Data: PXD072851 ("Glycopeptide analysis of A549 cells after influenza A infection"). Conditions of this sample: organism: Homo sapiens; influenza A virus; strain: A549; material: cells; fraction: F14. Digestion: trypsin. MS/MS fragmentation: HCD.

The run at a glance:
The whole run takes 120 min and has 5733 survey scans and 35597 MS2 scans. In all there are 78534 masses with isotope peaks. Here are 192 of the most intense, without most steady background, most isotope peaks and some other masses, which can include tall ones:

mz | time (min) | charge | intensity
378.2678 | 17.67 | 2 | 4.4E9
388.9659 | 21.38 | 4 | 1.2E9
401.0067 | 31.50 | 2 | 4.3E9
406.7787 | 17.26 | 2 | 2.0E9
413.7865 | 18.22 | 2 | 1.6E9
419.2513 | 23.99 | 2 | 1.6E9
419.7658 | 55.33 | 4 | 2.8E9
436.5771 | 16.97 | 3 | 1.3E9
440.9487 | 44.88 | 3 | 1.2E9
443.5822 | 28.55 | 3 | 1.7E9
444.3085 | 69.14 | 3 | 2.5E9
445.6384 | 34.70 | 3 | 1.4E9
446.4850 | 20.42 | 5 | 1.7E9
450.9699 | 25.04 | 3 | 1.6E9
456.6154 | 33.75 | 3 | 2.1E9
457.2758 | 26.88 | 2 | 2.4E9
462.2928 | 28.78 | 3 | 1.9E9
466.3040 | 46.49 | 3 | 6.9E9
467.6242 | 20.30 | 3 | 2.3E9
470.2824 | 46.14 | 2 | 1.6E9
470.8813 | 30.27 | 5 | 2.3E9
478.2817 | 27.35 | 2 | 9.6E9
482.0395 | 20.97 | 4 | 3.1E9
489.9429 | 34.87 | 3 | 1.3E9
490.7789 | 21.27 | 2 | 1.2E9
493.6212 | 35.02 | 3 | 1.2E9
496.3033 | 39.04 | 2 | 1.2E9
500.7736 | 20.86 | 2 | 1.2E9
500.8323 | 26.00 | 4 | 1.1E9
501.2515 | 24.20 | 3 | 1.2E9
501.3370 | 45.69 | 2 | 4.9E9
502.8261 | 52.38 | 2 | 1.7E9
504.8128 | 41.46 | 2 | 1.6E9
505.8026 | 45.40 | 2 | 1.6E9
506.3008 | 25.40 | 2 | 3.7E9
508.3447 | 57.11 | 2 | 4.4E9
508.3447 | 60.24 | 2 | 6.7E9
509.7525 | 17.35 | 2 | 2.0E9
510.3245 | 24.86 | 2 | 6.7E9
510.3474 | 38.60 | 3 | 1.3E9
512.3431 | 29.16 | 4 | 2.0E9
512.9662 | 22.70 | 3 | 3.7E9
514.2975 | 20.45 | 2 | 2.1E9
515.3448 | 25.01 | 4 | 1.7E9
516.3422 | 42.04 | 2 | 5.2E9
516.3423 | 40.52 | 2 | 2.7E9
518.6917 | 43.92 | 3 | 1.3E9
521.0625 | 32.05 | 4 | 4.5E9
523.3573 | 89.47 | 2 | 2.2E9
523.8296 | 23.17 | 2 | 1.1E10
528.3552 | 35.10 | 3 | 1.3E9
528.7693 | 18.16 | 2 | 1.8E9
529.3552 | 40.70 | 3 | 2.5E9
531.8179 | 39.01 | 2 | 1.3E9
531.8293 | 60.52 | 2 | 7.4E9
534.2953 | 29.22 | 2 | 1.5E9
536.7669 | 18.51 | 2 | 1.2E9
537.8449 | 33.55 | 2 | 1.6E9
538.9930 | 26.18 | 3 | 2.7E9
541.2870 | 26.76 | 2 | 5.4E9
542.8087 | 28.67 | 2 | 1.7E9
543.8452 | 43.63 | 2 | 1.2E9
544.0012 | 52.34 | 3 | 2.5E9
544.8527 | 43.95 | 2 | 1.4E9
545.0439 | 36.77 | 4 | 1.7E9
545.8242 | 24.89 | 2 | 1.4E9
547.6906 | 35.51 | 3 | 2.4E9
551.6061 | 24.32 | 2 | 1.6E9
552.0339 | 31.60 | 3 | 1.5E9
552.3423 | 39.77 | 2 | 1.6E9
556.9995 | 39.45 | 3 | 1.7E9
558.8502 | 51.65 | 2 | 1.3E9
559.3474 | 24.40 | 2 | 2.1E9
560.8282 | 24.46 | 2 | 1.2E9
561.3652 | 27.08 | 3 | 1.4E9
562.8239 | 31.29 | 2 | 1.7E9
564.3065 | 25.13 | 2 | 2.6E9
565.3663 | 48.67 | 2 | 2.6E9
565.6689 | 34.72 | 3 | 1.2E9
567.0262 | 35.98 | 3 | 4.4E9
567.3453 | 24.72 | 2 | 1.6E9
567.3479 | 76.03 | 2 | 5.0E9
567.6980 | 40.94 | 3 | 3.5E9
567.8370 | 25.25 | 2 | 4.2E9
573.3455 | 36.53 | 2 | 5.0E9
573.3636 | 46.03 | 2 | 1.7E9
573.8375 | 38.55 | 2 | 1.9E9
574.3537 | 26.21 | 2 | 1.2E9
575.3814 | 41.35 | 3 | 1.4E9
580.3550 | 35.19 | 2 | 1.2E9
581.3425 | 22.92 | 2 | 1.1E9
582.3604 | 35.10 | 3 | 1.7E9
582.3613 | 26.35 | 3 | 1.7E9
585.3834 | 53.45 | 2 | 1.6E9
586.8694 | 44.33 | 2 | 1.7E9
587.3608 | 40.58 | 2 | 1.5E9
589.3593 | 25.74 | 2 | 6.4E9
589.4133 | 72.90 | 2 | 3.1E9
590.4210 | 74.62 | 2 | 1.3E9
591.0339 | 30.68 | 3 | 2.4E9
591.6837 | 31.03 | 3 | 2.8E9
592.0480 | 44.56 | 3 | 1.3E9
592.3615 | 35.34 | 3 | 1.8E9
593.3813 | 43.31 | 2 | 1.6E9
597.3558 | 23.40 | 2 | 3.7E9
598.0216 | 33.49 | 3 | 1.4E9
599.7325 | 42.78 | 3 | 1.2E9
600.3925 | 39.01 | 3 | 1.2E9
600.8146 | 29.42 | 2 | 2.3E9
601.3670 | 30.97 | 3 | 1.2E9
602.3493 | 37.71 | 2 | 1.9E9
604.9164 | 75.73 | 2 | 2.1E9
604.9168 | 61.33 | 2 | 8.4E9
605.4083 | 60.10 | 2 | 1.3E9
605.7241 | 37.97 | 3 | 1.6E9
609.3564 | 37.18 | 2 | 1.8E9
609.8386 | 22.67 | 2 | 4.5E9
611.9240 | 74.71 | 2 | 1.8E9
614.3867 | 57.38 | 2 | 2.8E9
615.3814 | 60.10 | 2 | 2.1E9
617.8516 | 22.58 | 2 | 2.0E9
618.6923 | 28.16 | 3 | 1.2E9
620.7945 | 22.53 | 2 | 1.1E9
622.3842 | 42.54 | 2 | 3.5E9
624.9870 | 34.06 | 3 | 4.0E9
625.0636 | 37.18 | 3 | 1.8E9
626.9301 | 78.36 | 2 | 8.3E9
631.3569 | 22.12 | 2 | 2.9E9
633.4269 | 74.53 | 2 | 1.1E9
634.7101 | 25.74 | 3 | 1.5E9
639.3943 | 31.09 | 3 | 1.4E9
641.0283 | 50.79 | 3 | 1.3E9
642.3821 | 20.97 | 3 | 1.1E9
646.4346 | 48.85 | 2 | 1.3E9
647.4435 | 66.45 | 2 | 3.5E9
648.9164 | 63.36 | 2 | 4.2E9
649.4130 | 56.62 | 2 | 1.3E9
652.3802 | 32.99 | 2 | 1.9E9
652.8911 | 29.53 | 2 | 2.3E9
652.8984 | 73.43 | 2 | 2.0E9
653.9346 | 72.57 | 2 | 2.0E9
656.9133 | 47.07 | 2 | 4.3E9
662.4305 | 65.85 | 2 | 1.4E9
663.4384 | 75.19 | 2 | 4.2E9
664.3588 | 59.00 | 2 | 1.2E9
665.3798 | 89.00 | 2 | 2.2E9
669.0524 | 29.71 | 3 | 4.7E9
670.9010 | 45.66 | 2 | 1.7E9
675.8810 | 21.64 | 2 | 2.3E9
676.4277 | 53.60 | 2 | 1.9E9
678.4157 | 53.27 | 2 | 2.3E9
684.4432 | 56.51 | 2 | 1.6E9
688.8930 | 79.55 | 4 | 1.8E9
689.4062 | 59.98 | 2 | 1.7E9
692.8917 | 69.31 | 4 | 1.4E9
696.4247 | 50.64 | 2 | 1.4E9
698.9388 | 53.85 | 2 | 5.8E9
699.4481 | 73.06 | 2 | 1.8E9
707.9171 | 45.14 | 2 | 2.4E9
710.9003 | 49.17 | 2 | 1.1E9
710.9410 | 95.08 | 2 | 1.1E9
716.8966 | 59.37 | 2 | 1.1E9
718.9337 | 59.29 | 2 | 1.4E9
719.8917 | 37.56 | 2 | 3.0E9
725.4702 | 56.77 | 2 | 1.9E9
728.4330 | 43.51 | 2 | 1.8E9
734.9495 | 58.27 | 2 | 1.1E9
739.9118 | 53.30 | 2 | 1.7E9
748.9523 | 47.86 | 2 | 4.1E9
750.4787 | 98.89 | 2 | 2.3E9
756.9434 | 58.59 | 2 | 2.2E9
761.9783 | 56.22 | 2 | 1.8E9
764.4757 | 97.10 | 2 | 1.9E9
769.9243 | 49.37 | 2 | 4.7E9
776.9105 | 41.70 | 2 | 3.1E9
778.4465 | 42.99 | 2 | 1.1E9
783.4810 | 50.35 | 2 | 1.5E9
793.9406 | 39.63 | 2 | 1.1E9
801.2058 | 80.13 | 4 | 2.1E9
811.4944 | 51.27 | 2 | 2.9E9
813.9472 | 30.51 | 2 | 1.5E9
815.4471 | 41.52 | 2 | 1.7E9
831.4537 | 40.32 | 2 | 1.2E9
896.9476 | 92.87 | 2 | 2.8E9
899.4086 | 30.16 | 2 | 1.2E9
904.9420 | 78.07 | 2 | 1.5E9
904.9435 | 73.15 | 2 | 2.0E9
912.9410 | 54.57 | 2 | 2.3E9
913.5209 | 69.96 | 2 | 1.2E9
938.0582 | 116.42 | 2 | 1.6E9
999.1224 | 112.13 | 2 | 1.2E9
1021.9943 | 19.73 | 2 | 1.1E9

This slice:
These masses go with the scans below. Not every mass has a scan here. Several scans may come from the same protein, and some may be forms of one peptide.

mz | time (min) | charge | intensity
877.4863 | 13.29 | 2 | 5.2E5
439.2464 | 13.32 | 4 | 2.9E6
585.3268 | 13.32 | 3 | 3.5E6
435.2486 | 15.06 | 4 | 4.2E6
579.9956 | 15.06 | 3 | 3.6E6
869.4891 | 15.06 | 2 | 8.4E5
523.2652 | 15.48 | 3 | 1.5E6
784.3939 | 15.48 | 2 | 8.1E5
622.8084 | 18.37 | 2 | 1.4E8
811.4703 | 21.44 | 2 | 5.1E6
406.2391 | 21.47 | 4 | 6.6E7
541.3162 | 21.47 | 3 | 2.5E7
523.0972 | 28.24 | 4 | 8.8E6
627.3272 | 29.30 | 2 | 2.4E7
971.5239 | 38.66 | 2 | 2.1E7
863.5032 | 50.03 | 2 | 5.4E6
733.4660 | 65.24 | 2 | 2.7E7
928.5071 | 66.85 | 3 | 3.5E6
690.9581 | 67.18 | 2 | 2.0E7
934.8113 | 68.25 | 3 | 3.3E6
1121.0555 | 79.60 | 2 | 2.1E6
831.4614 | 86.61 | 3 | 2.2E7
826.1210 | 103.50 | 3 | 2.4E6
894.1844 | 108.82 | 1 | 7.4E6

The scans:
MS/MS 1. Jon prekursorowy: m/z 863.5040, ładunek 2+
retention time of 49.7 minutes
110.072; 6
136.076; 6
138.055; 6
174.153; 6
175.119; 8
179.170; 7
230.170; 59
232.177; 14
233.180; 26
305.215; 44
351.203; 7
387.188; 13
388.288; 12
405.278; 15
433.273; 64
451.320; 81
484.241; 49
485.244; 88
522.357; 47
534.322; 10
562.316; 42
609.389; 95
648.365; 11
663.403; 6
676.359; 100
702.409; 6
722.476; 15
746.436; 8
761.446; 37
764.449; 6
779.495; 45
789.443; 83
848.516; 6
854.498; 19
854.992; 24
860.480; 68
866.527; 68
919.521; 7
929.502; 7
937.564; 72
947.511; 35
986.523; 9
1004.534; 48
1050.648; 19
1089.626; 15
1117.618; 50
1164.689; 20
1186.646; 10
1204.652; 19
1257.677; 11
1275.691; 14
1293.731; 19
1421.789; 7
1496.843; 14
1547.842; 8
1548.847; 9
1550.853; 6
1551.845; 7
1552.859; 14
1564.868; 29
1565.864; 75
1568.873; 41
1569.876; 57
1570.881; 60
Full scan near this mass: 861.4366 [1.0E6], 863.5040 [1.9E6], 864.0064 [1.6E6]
Annotated peaks:
- 451.320: y1 +K[+304.2071]
- 522.357: y2 +A
- 609.389: y3 +S
- 722.476: y4 +I
- 779.495: y5 +G
- 866.527: y6 +S
- 937.564: y7 +A
- 1050.648: y8 +I
- 1164.689: y9 +N
- 1293.731: y10 +E
- 433.273: b1 +[+304.2071]-Q
- 562.316: b2 +E
- 676.359: b3 +N
- 789.443: b4 +I
- 860.480: b5 +A
- 947.511: b6 +S
- 1004.534: b7 +G
- 1117.618: b8 +I
- 1204.652: b9 +S
- 1275.691: b10 +A
- 848.516: y6-H2O
- 929.502: b6-H2O
- 986.523: b7-H2O
- 1186.646: b9-H2O
- 1257.677: b10-H2O
- 405.278: a1
- 534.322: a2
- 648.365: a3
- 761.446: a4
- 919.521: a6
- 1089.626: a8
- 854.498: prec-H2O++
- 854.992: prec-NH3++
- 305.215: cleaved tag
Likeliest peptide: [+304.2071]-QENIASGISAK[+304.2071] - 99%

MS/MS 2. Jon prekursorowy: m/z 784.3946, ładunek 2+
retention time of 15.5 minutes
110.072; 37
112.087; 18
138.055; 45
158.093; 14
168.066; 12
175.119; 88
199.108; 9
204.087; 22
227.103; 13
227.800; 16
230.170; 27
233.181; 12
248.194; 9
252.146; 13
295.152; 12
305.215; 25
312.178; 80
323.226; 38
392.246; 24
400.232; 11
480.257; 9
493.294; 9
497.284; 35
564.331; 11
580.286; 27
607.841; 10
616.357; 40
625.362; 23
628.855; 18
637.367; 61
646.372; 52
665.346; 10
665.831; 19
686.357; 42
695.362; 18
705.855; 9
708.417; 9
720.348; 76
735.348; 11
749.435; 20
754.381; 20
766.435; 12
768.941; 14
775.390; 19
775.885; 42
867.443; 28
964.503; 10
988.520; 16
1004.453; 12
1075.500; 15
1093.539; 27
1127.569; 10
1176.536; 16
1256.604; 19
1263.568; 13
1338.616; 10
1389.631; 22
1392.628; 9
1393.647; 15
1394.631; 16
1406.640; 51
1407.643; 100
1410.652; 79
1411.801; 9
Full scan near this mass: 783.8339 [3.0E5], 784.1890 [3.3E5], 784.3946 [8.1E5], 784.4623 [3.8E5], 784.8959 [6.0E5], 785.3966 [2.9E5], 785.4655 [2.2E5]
Annotated peaks:
- 175.119: y1 +R
- 312.178: y2 +H
- 1004.453: y10
- 1075.500: y11 +A
- 1176.536: y12 +T
- 392.246: b1 +[+304.2071]-S
- 493.294: b2 +T
- 564.331: b3 +A
- 964.503: b9
- 1127.569: b10 +Y
- 1256.604: b11 +E
- 158.093: y1-NH3
- 295.152: y2-NH3
- 775.390: prec-H2O++
- 775.885: prec-NH3++
- 110.072: imm H
- 112.087: imm R-NH3
- 305.215: cleaved tag
Likeliest peptide: [+304.2071]-STAGASGGAYEHR - 99%

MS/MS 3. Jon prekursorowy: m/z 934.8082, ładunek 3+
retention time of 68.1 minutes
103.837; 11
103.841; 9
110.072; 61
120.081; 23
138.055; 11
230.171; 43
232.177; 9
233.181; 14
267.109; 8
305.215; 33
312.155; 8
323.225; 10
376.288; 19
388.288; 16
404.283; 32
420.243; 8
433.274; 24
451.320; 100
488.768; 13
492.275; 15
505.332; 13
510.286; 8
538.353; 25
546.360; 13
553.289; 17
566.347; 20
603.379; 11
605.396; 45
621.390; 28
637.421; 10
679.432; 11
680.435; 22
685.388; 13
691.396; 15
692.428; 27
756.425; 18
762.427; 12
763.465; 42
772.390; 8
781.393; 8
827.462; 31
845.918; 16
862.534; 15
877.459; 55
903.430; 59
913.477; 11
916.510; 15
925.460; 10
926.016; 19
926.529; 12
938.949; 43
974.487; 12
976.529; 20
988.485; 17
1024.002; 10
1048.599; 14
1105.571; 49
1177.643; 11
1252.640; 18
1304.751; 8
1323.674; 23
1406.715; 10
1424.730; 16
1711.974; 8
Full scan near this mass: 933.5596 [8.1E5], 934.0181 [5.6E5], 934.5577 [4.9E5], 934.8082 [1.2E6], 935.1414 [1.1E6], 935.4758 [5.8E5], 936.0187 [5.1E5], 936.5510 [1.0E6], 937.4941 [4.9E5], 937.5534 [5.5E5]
Annotated peaks:
- 451.320: y1 +K[+304.2071]
- 538.353: y2 +S
- 685.388: y3 +M[+15.9949]
- 756.425: y4 +A
- 827.462: y5 +A
- 926.529: y6 +V
- 404.283: b1 +[+304.2071]-V
- 505.332: b2 +T
- 691.396: b4 +GE
- 762.427: b5 +A
- 877.459: b6 +D
- 976.529: b7 +V
- 1105.571: b8 +E
- 1252.640: b9 +F
- 1323.674: b10 +A
- 1424.730: b11 +T
- 781.393: b12++ +H
- 845.918: b13++ +E
- 903.430: b14++ +D
- 938.949: b15++ +A
- 988.485: b16++ +V
- 1024.002: b17++ +A
- 621.390: y3-CH4SO
- 692.428: y4-CH4SO
- 763.465: y5-CH4SO
- 862.534: y6-CH4SO
- 1048.599: y8-CH4SO
- 1177.643: y9-CH4SO
- 1406.715: b11-H2O
- 772.390: b12-H2O++
- 376.288: a1
- 913.477: prec-CH4SO+++
- 267.109: internal HE
- 110.072: imm H
- 120.081: imm F
- 305.215: cleaved tag
Likeliest peptide: [+304.2071]-VTGEADVEFATHEDAVAAM[+15.9949]SK[+304.2071] - 99%

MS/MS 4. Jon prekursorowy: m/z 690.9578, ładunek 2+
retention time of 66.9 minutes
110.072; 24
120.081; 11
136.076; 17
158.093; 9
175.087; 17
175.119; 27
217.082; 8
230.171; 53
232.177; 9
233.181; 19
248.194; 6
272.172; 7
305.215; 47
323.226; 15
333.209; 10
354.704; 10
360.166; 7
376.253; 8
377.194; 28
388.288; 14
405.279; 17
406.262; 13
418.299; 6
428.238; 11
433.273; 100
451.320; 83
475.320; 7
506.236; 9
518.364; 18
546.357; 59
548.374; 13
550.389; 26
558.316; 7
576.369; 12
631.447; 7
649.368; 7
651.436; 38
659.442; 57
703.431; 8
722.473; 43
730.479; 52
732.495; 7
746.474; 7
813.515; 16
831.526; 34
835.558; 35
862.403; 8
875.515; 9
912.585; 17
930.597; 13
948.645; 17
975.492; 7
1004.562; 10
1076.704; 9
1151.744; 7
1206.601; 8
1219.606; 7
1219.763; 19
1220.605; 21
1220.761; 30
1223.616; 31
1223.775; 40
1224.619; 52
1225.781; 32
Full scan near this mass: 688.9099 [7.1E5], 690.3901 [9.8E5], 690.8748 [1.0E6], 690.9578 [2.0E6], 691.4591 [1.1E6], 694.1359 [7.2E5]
Annotated peaks:
- 451.320: y1 +K[+304.2071]
- 550.389: y2 +V
- 651.436: y3 +T
- 722.473: y4 +A
- 835.558: y5 +L
- 948.645: y6 +I
- 433.273: b1 +[+304.2071]-Q
- 546.357: b2 +I
- 659.442: b3 +L
- 730.479: b4 +A
- 831.526: b5 +T
- 930.597: b6 +V
- 813.515: b5-H2O
- 912.585: b6-H2O
- 405.279: a1
- 518.364: a2
- 631.447: a3
- 305.215: cleaved tag
Likeliest peptide: [+304.2071]-QILATVK[+304.2071] - 75% / [+304.2071]-QIIATVK[+304.2071] - 20%

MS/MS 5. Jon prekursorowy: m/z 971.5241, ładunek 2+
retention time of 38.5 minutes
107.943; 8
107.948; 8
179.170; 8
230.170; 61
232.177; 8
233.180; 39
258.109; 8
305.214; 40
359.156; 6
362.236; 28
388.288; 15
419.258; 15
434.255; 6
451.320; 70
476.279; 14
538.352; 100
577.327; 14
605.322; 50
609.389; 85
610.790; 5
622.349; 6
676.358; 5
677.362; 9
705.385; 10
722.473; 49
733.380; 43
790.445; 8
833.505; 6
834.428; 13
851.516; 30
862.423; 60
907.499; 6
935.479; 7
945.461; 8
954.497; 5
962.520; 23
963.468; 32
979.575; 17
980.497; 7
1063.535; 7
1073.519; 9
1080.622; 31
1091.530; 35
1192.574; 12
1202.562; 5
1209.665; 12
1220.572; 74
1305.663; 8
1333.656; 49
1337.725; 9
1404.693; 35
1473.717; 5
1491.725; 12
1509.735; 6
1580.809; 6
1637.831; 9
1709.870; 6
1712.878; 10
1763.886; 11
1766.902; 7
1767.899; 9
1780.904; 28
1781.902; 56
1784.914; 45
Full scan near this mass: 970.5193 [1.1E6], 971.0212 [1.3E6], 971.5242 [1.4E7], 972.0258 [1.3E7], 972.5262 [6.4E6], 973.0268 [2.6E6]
Annotated peaks:
- 451.320: y1 +K[+304.2071]
- 538.352: y2 +S
- 609.389: y3 +A
- 722.473: y4 +L
- 851.516: y5 +E
- 979.575: y6 +Q
- 1080.622: y7 +T
- 1209.665: y8 +E
- 1337.725: y9 +Q
- 1580.809: y12 +GGE
- 362.236: b1 +[+304.2071]-G
- 419.258: b2 +G
- 476.279: b3 +G
- 605.322: b4 +E
- 733.380: b5 +Q
- 862.423: b6 +E
- 963.468: b7 +T
- 1091.530: b8 +Q
- 1220.572: b9 +E
- 1333.656: b10 +L
- 1404.693: b11 +A
- 1491.725: b12 +S
- 833.505: y5-H2O
- 945.461: b7-H2O
- 1073.519: b8-H2O
- 1202.562: b9-H2O
- 1473.717: b12-H2O
- 577.327: a4
- 705.385: a5
- 834.428: a6
- 935.479: a7
- 1063.535: a8
- 1192.574: a9
- 1305.663: a10
- 962.520: prec-H2O++
- 258.109: internal EQ
- 359.156: internal QET
- 305.214: cleaved tag
Likeliest peptide: [+304.2071]-GGGEQETQELASK[+304.2071] - 99%

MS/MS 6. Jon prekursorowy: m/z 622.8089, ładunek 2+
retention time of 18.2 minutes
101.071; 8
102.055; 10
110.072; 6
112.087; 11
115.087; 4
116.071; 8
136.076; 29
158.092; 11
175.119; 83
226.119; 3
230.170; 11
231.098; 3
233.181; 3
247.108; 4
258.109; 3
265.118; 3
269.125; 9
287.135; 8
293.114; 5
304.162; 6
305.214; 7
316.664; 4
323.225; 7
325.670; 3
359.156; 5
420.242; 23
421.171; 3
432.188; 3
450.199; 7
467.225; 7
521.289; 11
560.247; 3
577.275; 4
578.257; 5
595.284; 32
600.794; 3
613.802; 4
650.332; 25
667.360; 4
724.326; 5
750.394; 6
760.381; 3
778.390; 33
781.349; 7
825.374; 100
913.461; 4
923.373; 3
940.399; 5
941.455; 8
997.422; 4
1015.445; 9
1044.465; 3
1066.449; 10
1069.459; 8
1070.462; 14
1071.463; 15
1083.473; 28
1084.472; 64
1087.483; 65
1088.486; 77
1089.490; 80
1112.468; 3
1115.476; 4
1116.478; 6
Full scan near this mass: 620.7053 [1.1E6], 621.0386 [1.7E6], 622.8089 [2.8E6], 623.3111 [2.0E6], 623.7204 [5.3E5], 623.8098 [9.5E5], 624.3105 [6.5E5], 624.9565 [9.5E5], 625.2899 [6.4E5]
Annotated peaks:
- 175.119: y1 +R
- 304.162: y2 +E
- 467.225: y3 +Y
- 595.284: y4 +Q
- 724.326: y5 +E
- 825.374: y6 +T
- 420.242: b1 +[+304.2071]-D
- 521.289: b2 +T
- 650.332: b3 +E
- 778.390: b4 +Q
- 941.455: b5 +Y
- 158.092: y1-NH3
- 287.135: y2-NH3
- 450.199: y3-NH3
- 577.275: y4-H2O
- 578.257: y4-NH3
- 760.381: b4-H2O
- 750.394: a4
- 913.461: a5
- 613.802: prec-H2O++
- 231.098: internal TE
- 258.109: internal EQ
- 265.118: internal YE-CO
- 293.114: internal YE
- 359.156: internal TEQ
- 421.171: internal EQY
- 101.071: imm Q
- 102.055: imm E
- 112.087: imm R-NH3
- 136.076: imm Y
- 305.214: cleaved tag
Likeliest peptide: [+304.2071]-DTEQYER - 99%

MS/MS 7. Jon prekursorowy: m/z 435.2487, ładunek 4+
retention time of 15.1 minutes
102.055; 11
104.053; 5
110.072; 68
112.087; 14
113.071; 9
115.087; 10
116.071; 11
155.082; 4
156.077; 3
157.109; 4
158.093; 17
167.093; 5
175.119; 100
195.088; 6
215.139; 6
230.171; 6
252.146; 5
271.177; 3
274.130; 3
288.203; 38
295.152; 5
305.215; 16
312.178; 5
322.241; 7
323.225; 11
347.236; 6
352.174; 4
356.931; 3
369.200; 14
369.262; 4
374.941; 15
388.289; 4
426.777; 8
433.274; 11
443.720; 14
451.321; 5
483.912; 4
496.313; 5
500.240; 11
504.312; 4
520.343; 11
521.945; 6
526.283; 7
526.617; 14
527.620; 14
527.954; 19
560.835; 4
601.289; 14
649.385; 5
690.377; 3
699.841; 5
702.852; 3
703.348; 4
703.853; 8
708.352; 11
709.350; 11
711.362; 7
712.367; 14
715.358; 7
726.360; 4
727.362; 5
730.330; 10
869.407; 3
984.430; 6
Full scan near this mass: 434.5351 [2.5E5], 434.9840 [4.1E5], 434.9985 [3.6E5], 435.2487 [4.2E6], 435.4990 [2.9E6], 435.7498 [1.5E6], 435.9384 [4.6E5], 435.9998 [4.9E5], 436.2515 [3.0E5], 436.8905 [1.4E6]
Annotated peaks:
- 175.119: y1 +R
- 312.178: y2 +H
- 369.200: y3 +G
- 500.240: y4 +M
- 601.289: y5 +T
- 730.330: y6 +E
- 443.720: y7++ +R
- 369.262: b1++ +[+304.2071]-K[+304.2071]
- 426.777: b2++ +D
- 157.109: y1-H2O
- 158.093: y1-NH3
- 295.152: y2-NH3
- 352.174: y3-NH3
- 869.407: y7-NH3
- 984.430: y8-NH3
- 496.313: b3-NH3++
- 560.835: b4-NH3++
- 167.093: internal GH-CO
- 195.088: internal GH
- 102.055: imm E
- 104.053: imm M
- 110.072: imm H
- 112.087: imm R-NH3
- 305.215: cleaved tag
Likeliest peptide: [+304.2071]-K[+304.2071]DRETMGHR - 99%

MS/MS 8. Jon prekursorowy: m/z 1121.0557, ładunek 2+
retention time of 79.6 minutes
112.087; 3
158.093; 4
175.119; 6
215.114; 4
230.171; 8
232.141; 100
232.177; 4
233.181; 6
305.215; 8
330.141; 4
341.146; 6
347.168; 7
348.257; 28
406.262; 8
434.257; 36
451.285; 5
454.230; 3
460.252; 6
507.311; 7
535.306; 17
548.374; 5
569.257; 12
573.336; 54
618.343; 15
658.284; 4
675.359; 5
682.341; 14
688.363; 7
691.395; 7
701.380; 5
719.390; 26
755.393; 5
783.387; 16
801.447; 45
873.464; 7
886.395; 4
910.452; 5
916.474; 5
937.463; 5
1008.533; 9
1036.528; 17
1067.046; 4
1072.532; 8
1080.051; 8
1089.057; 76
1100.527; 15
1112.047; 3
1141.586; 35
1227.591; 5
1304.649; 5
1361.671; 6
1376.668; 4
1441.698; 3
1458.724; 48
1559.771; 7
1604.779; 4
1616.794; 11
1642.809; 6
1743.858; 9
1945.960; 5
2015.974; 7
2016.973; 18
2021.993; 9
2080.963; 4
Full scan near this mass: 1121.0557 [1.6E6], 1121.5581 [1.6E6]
Annotated peaks:
- 175.119: y1 +R
- 232.141: y2 +G
- 347.168: y3 +D
- 460.252: y4 +I
- 573.336: y5 +I
- 688.363: y6 +D
- 801.447: y7 +L
- 916.474: y8 +D
- 1141.586: y10 +PQ
- 1304.649: y11 +Y
- 1361.671: y12 +G
- 1458.724: y13 +P
- 1559.771: y14 +T
- 434.257: b1 +[+304.2071]-E
- 535.306: b2 +T
- 682.341: b3 +M[+15.9949]
- 783.387: b4 +T
- 937.463: b6 +PG
- 1100.527: b7 +Y
- 158.093: y1-NH3
- 215.114: y2-NH3
- 330.141: y3-NH3
- 1441.698: y13-NH3
- 1642.809: y15-CH4SO
- 1743.858: y16-CH4SO
- 618.343: b3-CH4SO
- 719.390: b4-CH4SO
- 873.464: b6-CH4SO
- 1036.528: b7-CH4SO
- 1376.668: b10-CH4SO
- 1604.779: b12-CH4SO
- 406.262: a1
- 507.311: a2
- 755.393: a4
- 1072.532: a7
- 1089.057: prec-CH4SO++
- 1112.047: prec-H2O++
- 341.146: internal PQD
- 454.230: internal PQDL
- 569.257: internal PQDLD
- 658.284: internal PGYPQD
- 112.087: imm R-NH3
- 305.215: cleaved tag
Likeliest peptide: [+304.2071]-ETM[+15.9949]TPGYPQDLDIIDGR - 99%

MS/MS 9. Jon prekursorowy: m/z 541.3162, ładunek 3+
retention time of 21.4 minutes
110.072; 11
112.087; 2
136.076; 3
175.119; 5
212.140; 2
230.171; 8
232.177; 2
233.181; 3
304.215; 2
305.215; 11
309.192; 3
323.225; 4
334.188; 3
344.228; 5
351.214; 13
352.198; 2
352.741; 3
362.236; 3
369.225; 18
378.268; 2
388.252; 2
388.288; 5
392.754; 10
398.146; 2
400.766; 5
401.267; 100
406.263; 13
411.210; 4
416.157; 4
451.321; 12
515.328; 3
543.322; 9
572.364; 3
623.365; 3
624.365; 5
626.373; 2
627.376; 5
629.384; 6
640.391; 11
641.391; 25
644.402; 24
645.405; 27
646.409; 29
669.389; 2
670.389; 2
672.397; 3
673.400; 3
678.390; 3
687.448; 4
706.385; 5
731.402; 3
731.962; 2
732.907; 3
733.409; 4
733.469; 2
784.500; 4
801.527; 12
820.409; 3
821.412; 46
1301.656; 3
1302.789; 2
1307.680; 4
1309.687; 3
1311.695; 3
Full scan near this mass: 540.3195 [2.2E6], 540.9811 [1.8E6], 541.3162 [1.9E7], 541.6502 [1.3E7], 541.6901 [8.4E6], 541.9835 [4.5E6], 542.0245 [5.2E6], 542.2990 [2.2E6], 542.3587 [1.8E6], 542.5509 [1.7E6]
Annotated peaks:
- 451.321: y1 +K[+304.2071]
- 304.215: y2++ +R
- 352.741: y3++ +P
- 801.527: y4 +P
- 401.267: y4++
- 406.263: b1 +[+304.2071]-T
- 543.322: b2 +H
- 706.385: b3 +Y
- 821.412: b4 +D
- 411.210: b4++
- 687.448: y3-NH3
- 344.228: y3-NH3++
- 784.500: y4-NH3
- 392.754: y4-NH3++
- 378.268: a1
- 515.328: a2
- 678.390: a3
- 351.214: internal PPR
- 416.157: internal HYD
- 110.072: imm H
- 112.087: imm R-NH3
- 136.076: imm Y
- 305.215: cleaved tag
Likeliest peptide: [+304.2071]-THYDPPRK[+304.2071] - 99%

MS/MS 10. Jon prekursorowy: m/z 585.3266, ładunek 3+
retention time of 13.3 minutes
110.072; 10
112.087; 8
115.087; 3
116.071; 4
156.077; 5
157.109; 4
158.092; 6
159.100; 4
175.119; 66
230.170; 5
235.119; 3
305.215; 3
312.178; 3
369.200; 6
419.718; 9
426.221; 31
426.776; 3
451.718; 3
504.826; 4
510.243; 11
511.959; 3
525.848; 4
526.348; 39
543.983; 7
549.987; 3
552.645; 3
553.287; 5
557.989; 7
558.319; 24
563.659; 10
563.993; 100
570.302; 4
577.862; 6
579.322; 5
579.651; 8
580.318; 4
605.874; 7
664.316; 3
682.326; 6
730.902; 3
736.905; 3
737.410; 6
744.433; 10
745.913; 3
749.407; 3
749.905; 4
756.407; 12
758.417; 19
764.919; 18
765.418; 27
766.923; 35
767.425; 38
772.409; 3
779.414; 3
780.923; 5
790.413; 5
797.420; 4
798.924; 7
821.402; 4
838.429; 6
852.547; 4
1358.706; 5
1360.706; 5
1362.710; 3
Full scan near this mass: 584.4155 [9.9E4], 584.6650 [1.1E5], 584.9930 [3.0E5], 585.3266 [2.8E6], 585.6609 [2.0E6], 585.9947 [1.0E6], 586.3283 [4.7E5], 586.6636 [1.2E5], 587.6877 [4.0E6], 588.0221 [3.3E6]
Against scan 7, the neutral mass is about 15.99 Da heavier. The peaks in common include scan 7's b2++, y1, y2 and y3. Shifted by that mass, divided by the ion's charge: that scan's y7++ to 451.718.
Annotated peaks:
- 175.119: y1 +R
- 312.178: y2 +H
- 369.200: y3 +G
- 451.718: y7++
- 852.547: b2 +[+304.2071]-K[+304.2071]D
- 426.776: b2++
- 504.826: b3++ +R
- 157.109: y1-H2O
- 158.092: y1-NH3
- 553.287: y5-CH4SO
- 682.326: y6-CH4SO
- 838.429: y7-CH4SO
- 419.718: y7-CH4SO++
- 563.993: prec-CH4SO+++
- 579.322: prec-H2O+++
- 579.651: prec-NH3+++
- 110.072: imm H
- 112.087: imm R-NH3
- 305.215: cleaved tag
Likeliest peptide: [+304.2071]-K[+304.2071]DRETM[+15.9949]GHR - 98%

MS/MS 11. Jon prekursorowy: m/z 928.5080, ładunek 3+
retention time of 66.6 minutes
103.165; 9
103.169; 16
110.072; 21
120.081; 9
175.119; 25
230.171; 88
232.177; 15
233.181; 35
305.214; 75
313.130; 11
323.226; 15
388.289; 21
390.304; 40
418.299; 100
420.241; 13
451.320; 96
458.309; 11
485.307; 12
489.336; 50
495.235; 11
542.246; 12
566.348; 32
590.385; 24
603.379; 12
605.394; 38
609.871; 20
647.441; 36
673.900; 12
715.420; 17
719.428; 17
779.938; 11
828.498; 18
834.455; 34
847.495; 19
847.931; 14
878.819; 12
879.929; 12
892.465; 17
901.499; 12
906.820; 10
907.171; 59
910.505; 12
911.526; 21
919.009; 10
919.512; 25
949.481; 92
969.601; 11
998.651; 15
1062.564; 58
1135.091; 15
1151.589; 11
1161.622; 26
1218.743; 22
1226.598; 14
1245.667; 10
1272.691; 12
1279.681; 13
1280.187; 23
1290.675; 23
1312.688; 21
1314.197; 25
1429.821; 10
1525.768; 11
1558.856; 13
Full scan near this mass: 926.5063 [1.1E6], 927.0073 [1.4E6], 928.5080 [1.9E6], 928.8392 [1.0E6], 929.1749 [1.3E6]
Annotated peaks:
- 451.320: y1 +K[+304.2071]
- 566.348: y2 +D
- 998.651: y3 +K[+304.2071]
- 1218.743: y5 +GY
- 609.871: y5++
- 673.900: y6++ +Q
- 418.299: b1 +[+304.2071]-I
- 489.336: b2 +A
- 590.385: b3 +T
- 719.428: b4 +E
- 834.455: b5 +D
- 949.481: b6 +D
- 1062.564: b7 +L
- 1290.675: b9 +VE
- 390.304: a1
- 907.171: prec-CH4SO+++
- 305.214: cleaved tag
Likeliest peptide: [+304.2071]-IATEDDLVEM[+15.9949]QGYK[+304.2071]DK[+304.2071] - 99%

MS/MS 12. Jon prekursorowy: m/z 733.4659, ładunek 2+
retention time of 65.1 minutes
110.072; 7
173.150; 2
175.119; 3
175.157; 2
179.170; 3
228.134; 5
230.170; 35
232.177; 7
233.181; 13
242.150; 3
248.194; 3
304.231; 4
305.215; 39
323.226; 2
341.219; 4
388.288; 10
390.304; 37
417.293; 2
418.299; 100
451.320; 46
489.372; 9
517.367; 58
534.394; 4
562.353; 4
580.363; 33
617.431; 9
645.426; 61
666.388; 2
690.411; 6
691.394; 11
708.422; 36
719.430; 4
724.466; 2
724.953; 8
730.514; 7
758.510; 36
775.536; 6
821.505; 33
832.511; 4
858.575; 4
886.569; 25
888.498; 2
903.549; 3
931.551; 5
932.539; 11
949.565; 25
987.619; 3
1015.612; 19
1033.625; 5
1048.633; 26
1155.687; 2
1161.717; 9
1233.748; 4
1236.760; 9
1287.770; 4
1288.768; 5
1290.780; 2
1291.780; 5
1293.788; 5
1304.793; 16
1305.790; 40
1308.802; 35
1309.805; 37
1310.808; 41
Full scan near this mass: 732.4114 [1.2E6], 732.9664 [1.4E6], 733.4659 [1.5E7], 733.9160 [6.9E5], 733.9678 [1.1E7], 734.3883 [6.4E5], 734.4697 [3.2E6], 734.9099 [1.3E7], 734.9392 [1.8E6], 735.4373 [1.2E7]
Annotated peaks:
- 451.320: y1 +K[+304.2071]
- 580.363: y2 +E
- 708.422: y3 +Q
- 821.505: y4 +L
- 949.565: y5 +Q
- 1048.633: y6 +V
- 418.299: b1 +[+304.2071]-L
- 517.367: b2 +V
- 645.426: b3 +Q
- 758.510: b4 +L
- 886.569: b5 +Q
- 1015.612: b6 +E
- 562.353: y2-H2O
- 690.411: y3-H2O
- 691.394: y3-NH3
- 931.551: y5-H2O
- 932.539: y5-NH3
- 390.304: a1
- 489.372: a2
- 617.431: a3
- 730.514: a4
- 858.575: a5
- 987.619: a6
- 724.466: prec-H2O++
- 724.953: prec-NH3++
- 228.134: internal VQ
- 242.150: internal QL
- 341.219: internal VQL
- 305.215: cleaved tag
Likeliest peptide: [+304.2071]-LVQLQEK[+304.2071] - 60% / [+304.2071]-IVQLQEK[+304.2071] - 35%

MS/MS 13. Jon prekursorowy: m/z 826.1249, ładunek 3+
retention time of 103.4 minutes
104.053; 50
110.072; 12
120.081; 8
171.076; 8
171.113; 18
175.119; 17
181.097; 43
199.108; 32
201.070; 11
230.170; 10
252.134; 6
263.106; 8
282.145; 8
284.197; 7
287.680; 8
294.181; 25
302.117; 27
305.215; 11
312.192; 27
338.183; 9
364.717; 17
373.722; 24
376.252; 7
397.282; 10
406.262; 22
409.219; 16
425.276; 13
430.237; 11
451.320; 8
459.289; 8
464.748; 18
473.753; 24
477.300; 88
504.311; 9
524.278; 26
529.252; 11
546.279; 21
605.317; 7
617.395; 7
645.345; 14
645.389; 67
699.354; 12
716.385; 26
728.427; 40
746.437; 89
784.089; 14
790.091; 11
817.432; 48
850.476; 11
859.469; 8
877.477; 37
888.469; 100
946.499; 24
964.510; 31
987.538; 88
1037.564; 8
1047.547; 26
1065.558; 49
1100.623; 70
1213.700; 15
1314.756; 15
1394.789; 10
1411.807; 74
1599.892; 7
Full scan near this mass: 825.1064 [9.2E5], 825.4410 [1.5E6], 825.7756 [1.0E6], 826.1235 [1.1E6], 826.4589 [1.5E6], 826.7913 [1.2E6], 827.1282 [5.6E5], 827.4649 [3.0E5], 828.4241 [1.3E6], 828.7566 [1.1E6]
Annotated peaks:
- 175.119: y1 +R
- 338.183: y2 +Y
- 409.219: y3 +A
- 546.279: y4 +H
- 645.345: y5 +V
- 716.385: y6 +A
- 817.432: y7 +T
- 888.469: y8 +A
- 987.538: y9 +V
- 1100.623: y10 +L
- 1213.700: y11 +I
- 1314.756: y12 +T
- 1411.807: y13 +P
- 1599.892: y15 +ST
- 406.262: b1 +[+304.2071]-T
- 477.300: b2 +A
- 645.389: b4 +PA
- 746.437: b5 +T
- 877.477: b6 +M
- 964.510: b7 +S
- 1065.558: b8 +T
- 529.252: y4-NH3
- 699.354: y6-NH3
- 1394.789: y13-NH3
- 459.289: b2-H2O
- 728.427: b5-H2O
- 859.469: b6-H2O
- 946.499: b7-H2O
- 1047.547: b8-H2O
- 617.395: a4
- 1037.564: a8
- 171.113: internal VA
- 181.097: internal TP-H2O
- 199.108: internal TP
- 284.197: internal LVA
- 294.181: internal PTI-H2O
- 312.192: internal PTI
- 397.282: internal ILVA
- 425.276: internal PTIL
- 104.053: imm M
- 110.072: imm H
- 305.215: cleaved tag
Likeliest peptide: [+304.2071]-TAPATMSTPTILVATAVHAYR - 99%

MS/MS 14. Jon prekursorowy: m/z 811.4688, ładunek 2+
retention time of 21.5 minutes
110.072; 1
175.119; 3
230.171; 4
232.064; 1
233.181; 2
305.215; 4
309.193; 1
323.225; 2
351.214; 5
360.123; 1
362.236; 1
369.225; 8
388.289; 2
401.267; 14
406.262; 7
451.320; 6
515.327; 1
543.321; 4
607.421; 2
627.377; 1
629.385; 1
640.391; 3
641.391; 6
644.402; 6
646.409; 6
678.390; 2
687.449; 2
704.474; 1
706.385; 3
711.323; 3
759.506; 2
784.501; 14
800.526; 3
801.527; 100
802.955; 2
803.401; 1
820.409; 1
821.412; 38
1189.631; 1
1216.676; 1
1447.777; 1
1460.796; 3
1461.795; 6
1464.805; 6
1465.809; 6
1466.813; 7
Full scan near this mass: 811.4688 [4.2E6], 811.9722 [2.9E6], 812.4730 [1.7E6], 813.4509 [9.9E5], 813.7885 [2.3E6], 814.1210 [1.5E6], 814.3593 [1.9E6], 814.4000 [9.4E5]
The same neutral mass as scan 9, at another charge and at about the same time. Recurring here: scan 9's b1, b2, b3, b4, y1, y4 and y4++.
Annotated peaks:
- 451.320: y1 +K[+304.2071]
- 607.421: y2 +R
- 704.474: y3 +P
- 801.527: y4 +P
- 401.267: y4++
- 1216.676: y7 +HYD
- 406.262: b1 +[+304.2071]-T
- 543.321: b2 +H
- 706.385: b3 +Y
- 821.412: b4 +D
- 687.449: y3-NH3
- 784.501: y4-NH3
- 803.401: b4-H2O
- 515.327: a2
- 678.390: a3
- 802.955: prec-NH3++
- 351.214: internal PPR
- 110.072: imm H
- 305.215: cleaved tag
Likeliest peptide: [+304.2071]-THYDPPRK[+304.2071] - 99%

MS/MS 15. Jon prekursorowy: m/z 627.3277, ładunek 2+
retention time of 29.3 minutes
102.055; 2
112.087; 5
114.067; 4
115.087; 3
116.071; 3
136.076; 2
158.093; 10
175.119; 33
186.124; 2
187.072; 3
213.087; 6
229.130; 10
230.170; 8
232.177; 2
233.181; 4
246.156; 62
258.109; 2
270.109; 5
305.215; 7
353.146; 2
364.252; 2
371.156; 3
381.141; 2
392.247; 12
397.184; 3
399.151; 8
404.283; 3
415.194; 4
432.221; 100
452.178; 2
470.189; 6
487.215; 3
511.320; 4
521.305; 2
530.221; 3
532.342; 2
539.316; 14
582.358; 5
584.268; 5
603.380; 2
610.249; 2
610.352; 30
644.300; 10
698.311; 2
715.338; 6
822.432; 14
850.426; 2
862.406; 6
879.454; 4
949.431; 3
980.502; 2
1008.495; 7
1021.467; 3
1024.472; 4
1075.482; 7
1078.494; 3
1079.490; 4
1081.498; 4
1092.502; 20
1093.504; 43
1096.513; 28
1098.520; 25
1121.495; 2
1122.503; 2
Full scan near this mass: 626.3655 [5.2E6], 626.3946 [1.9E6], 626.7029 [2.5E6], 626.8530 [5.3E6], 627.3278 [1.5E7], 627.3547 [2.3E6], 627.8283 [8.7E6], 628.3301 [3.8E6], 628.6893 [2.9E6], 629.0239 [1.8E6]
Annotated peaks:
- 175.119: y1 +R
- 246.156: y2 +A
- 432.221: y4 +GE
- 644.300: y6 +PD
- 715.338: y7 +A
- 862.406: y8 +F
- 392.247: b1 +[+304.2071]-S
- 539.316: b2 +F
- 610.352: b3 +A
- 822.432: b5 +PD
- 879.454: b6 +G
- 1008.495: b7 +E
- 158.093: y1-NH3
- 229.130: y2-NH3
- 415.194: y4-NH3
- 530.221: y5-NH3
- 698.311: y7-NH3
- 521.305: b2-H2O
- 364.252: a1
- 511.320: a2
- 582.358: a3
- 980.502: a7
- 187.072: internal GE
- 213.087: internal PD
- 258.109: internal GEA
- 270.109: internal PDG
- 399.151: internal PDGE
- 470.189: internal PDGEA
- 102.055: imm E
- 112.087: imm R-NH3
- 305.215: cleaved tag
Likeliest peptide: [+304.2071]-SFAPDGEAR - 99%

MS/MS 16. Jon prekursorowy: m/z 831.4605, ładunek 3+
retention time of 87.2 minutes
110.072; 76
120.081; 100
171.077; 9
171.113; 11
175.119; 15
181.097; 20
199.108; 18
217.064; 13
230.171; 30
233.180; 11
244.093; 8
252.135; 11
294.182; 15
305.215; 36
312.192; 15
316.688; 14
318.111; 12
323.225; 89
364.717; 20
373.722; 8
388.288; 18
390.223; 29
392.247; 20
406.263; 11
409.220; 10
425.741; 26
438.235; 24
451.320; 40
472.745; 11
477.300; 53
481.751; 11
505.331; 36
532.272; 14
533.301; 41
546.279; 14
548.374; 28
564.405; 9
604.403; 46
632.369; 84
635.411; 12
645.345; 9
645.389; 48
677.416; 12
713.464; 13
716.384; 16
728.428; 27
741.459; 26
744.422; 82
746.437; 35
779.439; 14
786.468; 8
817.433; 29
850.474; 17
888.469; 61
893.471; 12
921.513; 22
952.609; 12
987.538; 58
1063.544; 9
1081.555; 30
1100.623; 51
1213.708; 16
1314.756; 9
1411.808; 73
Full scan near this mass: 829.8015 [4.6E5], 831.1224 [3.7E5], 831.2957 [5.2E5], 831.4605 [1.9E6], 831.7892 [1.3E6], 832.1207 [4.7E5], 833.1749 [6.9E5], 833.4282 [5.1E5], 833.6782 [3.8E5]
Relative to scan 13, the neutral mass is about 16.01 Da heavier. Recurring here: that scan's y6, y7, y8, y9, y10, y11, y12 and y13. Moved by the same mass: that scan's b6 to 893.471, b8 to 1081.555.
Annotated peaks:
- 175.119: y1 +R
- 409.220: y3 +AY
- 546.279: y4 +H
- 645.345: y5 +V
- 716.384: y6 +A
- 817.433: y7 +T
- 888.469: y8 +A
- 987.538: y9 +V
- 1100.623: y10 +L
- 1213.708: y11 +I
- 1314.756: y12 +T
- 1411.808: y13 +P
- 406.263: b1 +[+304.2071]-T
- 477.300: b2 +A
- 645.389: b4 +PA
- 746.437: b5 +T
- 893.471: b6 +M[+15.9949]
- 1081.555: b8 +ST
- 728.428: b5-H2O
- 1063.544: b8-H2O
- 294.182: internal PTI-H2O
- 312.192: internal PTI
- 110.072: imm H
- 305.215: cleaved tag
Likeliest peptide: [+304.2071]-TAPATM[+15.9949]STPTILVATAVHAYR - 90%

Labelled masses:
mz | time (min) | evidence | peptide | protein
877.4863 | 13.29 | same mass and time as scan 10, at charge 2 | [+304.2071]-K[+304.2071]DRETM[+15.9949]GHR | HNRNPH1 (or a close relative)
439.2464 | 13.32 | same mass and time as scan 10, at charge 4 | [+304.2071]-K[+304.2071]DRETM[+15.9949]GHR | HNRNPH1 (or a close relative)
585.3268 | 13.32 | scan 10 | [+304.2071]-K[+304.2071]DRETM[+15.9949]GHR | HNRNPH1 (or a close relative)
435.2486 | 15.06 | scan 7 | [+304.2071]-K[+304.2071]DRETMGHR | HNRNPH1 (or a close relative)
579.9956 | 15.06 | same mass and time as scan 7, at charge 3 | [+304.2071]-K[+304.2071]DRETMGHR | HNRNPH1 (or a close relative)
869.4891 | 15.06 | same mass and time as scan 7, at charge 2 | [+304.2071]-K[+304.2071]DRETMGHR | HNRNPH1 (or a close relative)
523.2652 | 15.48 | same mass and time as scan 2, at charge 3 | [+304.2071]-STAGASGGAYEHR | HNRNPH1
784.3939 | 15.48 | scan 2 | [+304.2071]-STAGASGGAYEHR | HNRNPH1
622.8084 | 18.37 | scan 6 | [+304.2071]-DTEQYER | PWP1
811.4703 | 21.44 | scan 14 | [+304.2071]-THYDPPRK[+304.2071] | HNRNPH1 (or a close relative)
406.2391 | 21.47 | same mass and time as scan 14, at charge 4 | [+304.2071]-THYDPPRK[+304.2071] | HNRNPH1 (or a close relative)
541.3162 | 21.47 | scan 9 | [+304.2071]-THYDPPRK[+304.2071] | HNRNPH1 (or a close relative)
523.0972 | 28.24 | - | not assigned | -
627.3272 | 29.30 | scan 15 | [+304.2071]-SFAPDGEAR | TNS3
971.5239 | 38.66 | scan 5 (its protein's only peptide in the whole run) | [+304.2071]-GGGEQETQELASK[+304.2071] | PURB (rests on one peptide)
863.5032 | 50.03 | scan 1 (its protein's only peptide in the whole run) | [+304.2071]-QENIASGISAK[+304.2071] | NHS (rests on one peptide)
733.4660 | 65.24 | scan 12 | [+304.2071]-LVQLQEK[+304.2071] (I or L uncertain) | FKBP15 (or a close relative)
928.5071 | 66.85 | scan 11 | [+304.2071]-IATEDDLVEM[+15.9949]QGYK[+304.2071]DK[+304.2071] | MFN1
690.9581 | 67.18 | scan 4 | [+304.2071]-QILATVK[+304.2071] (I or L uncertain) | MFN1 (or a close relative)
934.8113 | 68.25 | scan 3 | [+304.2071]-VTGEADVEFATHEDAVAAM[+15.9949]SK[+304.2071] | HNRNPH1
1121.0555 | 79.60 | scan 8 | [+304.2071]-ETM[+15.9949]TPGYPQDLDIIDGR | TNS3
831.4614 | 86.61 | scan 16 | [+304.2071]-TAPATM[+15.9949]STPTILVATAVHAYR | FKBP15
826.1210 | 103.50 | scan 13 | [+304.2071]-TAPATMSTPTILVATAVHAYR | FKBP15
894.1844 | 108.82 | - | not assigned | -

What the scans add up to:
- Scans 2, 3, 7, 9, 10 and 14: 4 peptides of Heterogeneous nuclear ribonucleoprotein H (HNRNPH1, P31943). These scans cover residues 73-81, 193-200, 327-347 and 363-375 of its 449 residues. 2 of the peptides could also come from a close relative.
- Scans 4 and 11: 2 peptides of Mitofusin-1 (MFN1, Q8IWA4). These scans cover residues 48-63 and 346-352 of its 741 residues. 1 of the peptides could also come from a close relative.
- Scans 8 and 15: 2 peptides of Tensin-3 (TNS3, Q68CZ2). These scans cover residues 602-610 and 817-833 of its 1445 residues.
- Scans 12, 13 and 16: 2 peptides of FK506-binding protein 15 (FKBP15, Q5T1M5). These scans cover residues 64-84 and 838-844 of its 1219 residues. 1 of the peptides could also come from a close relative.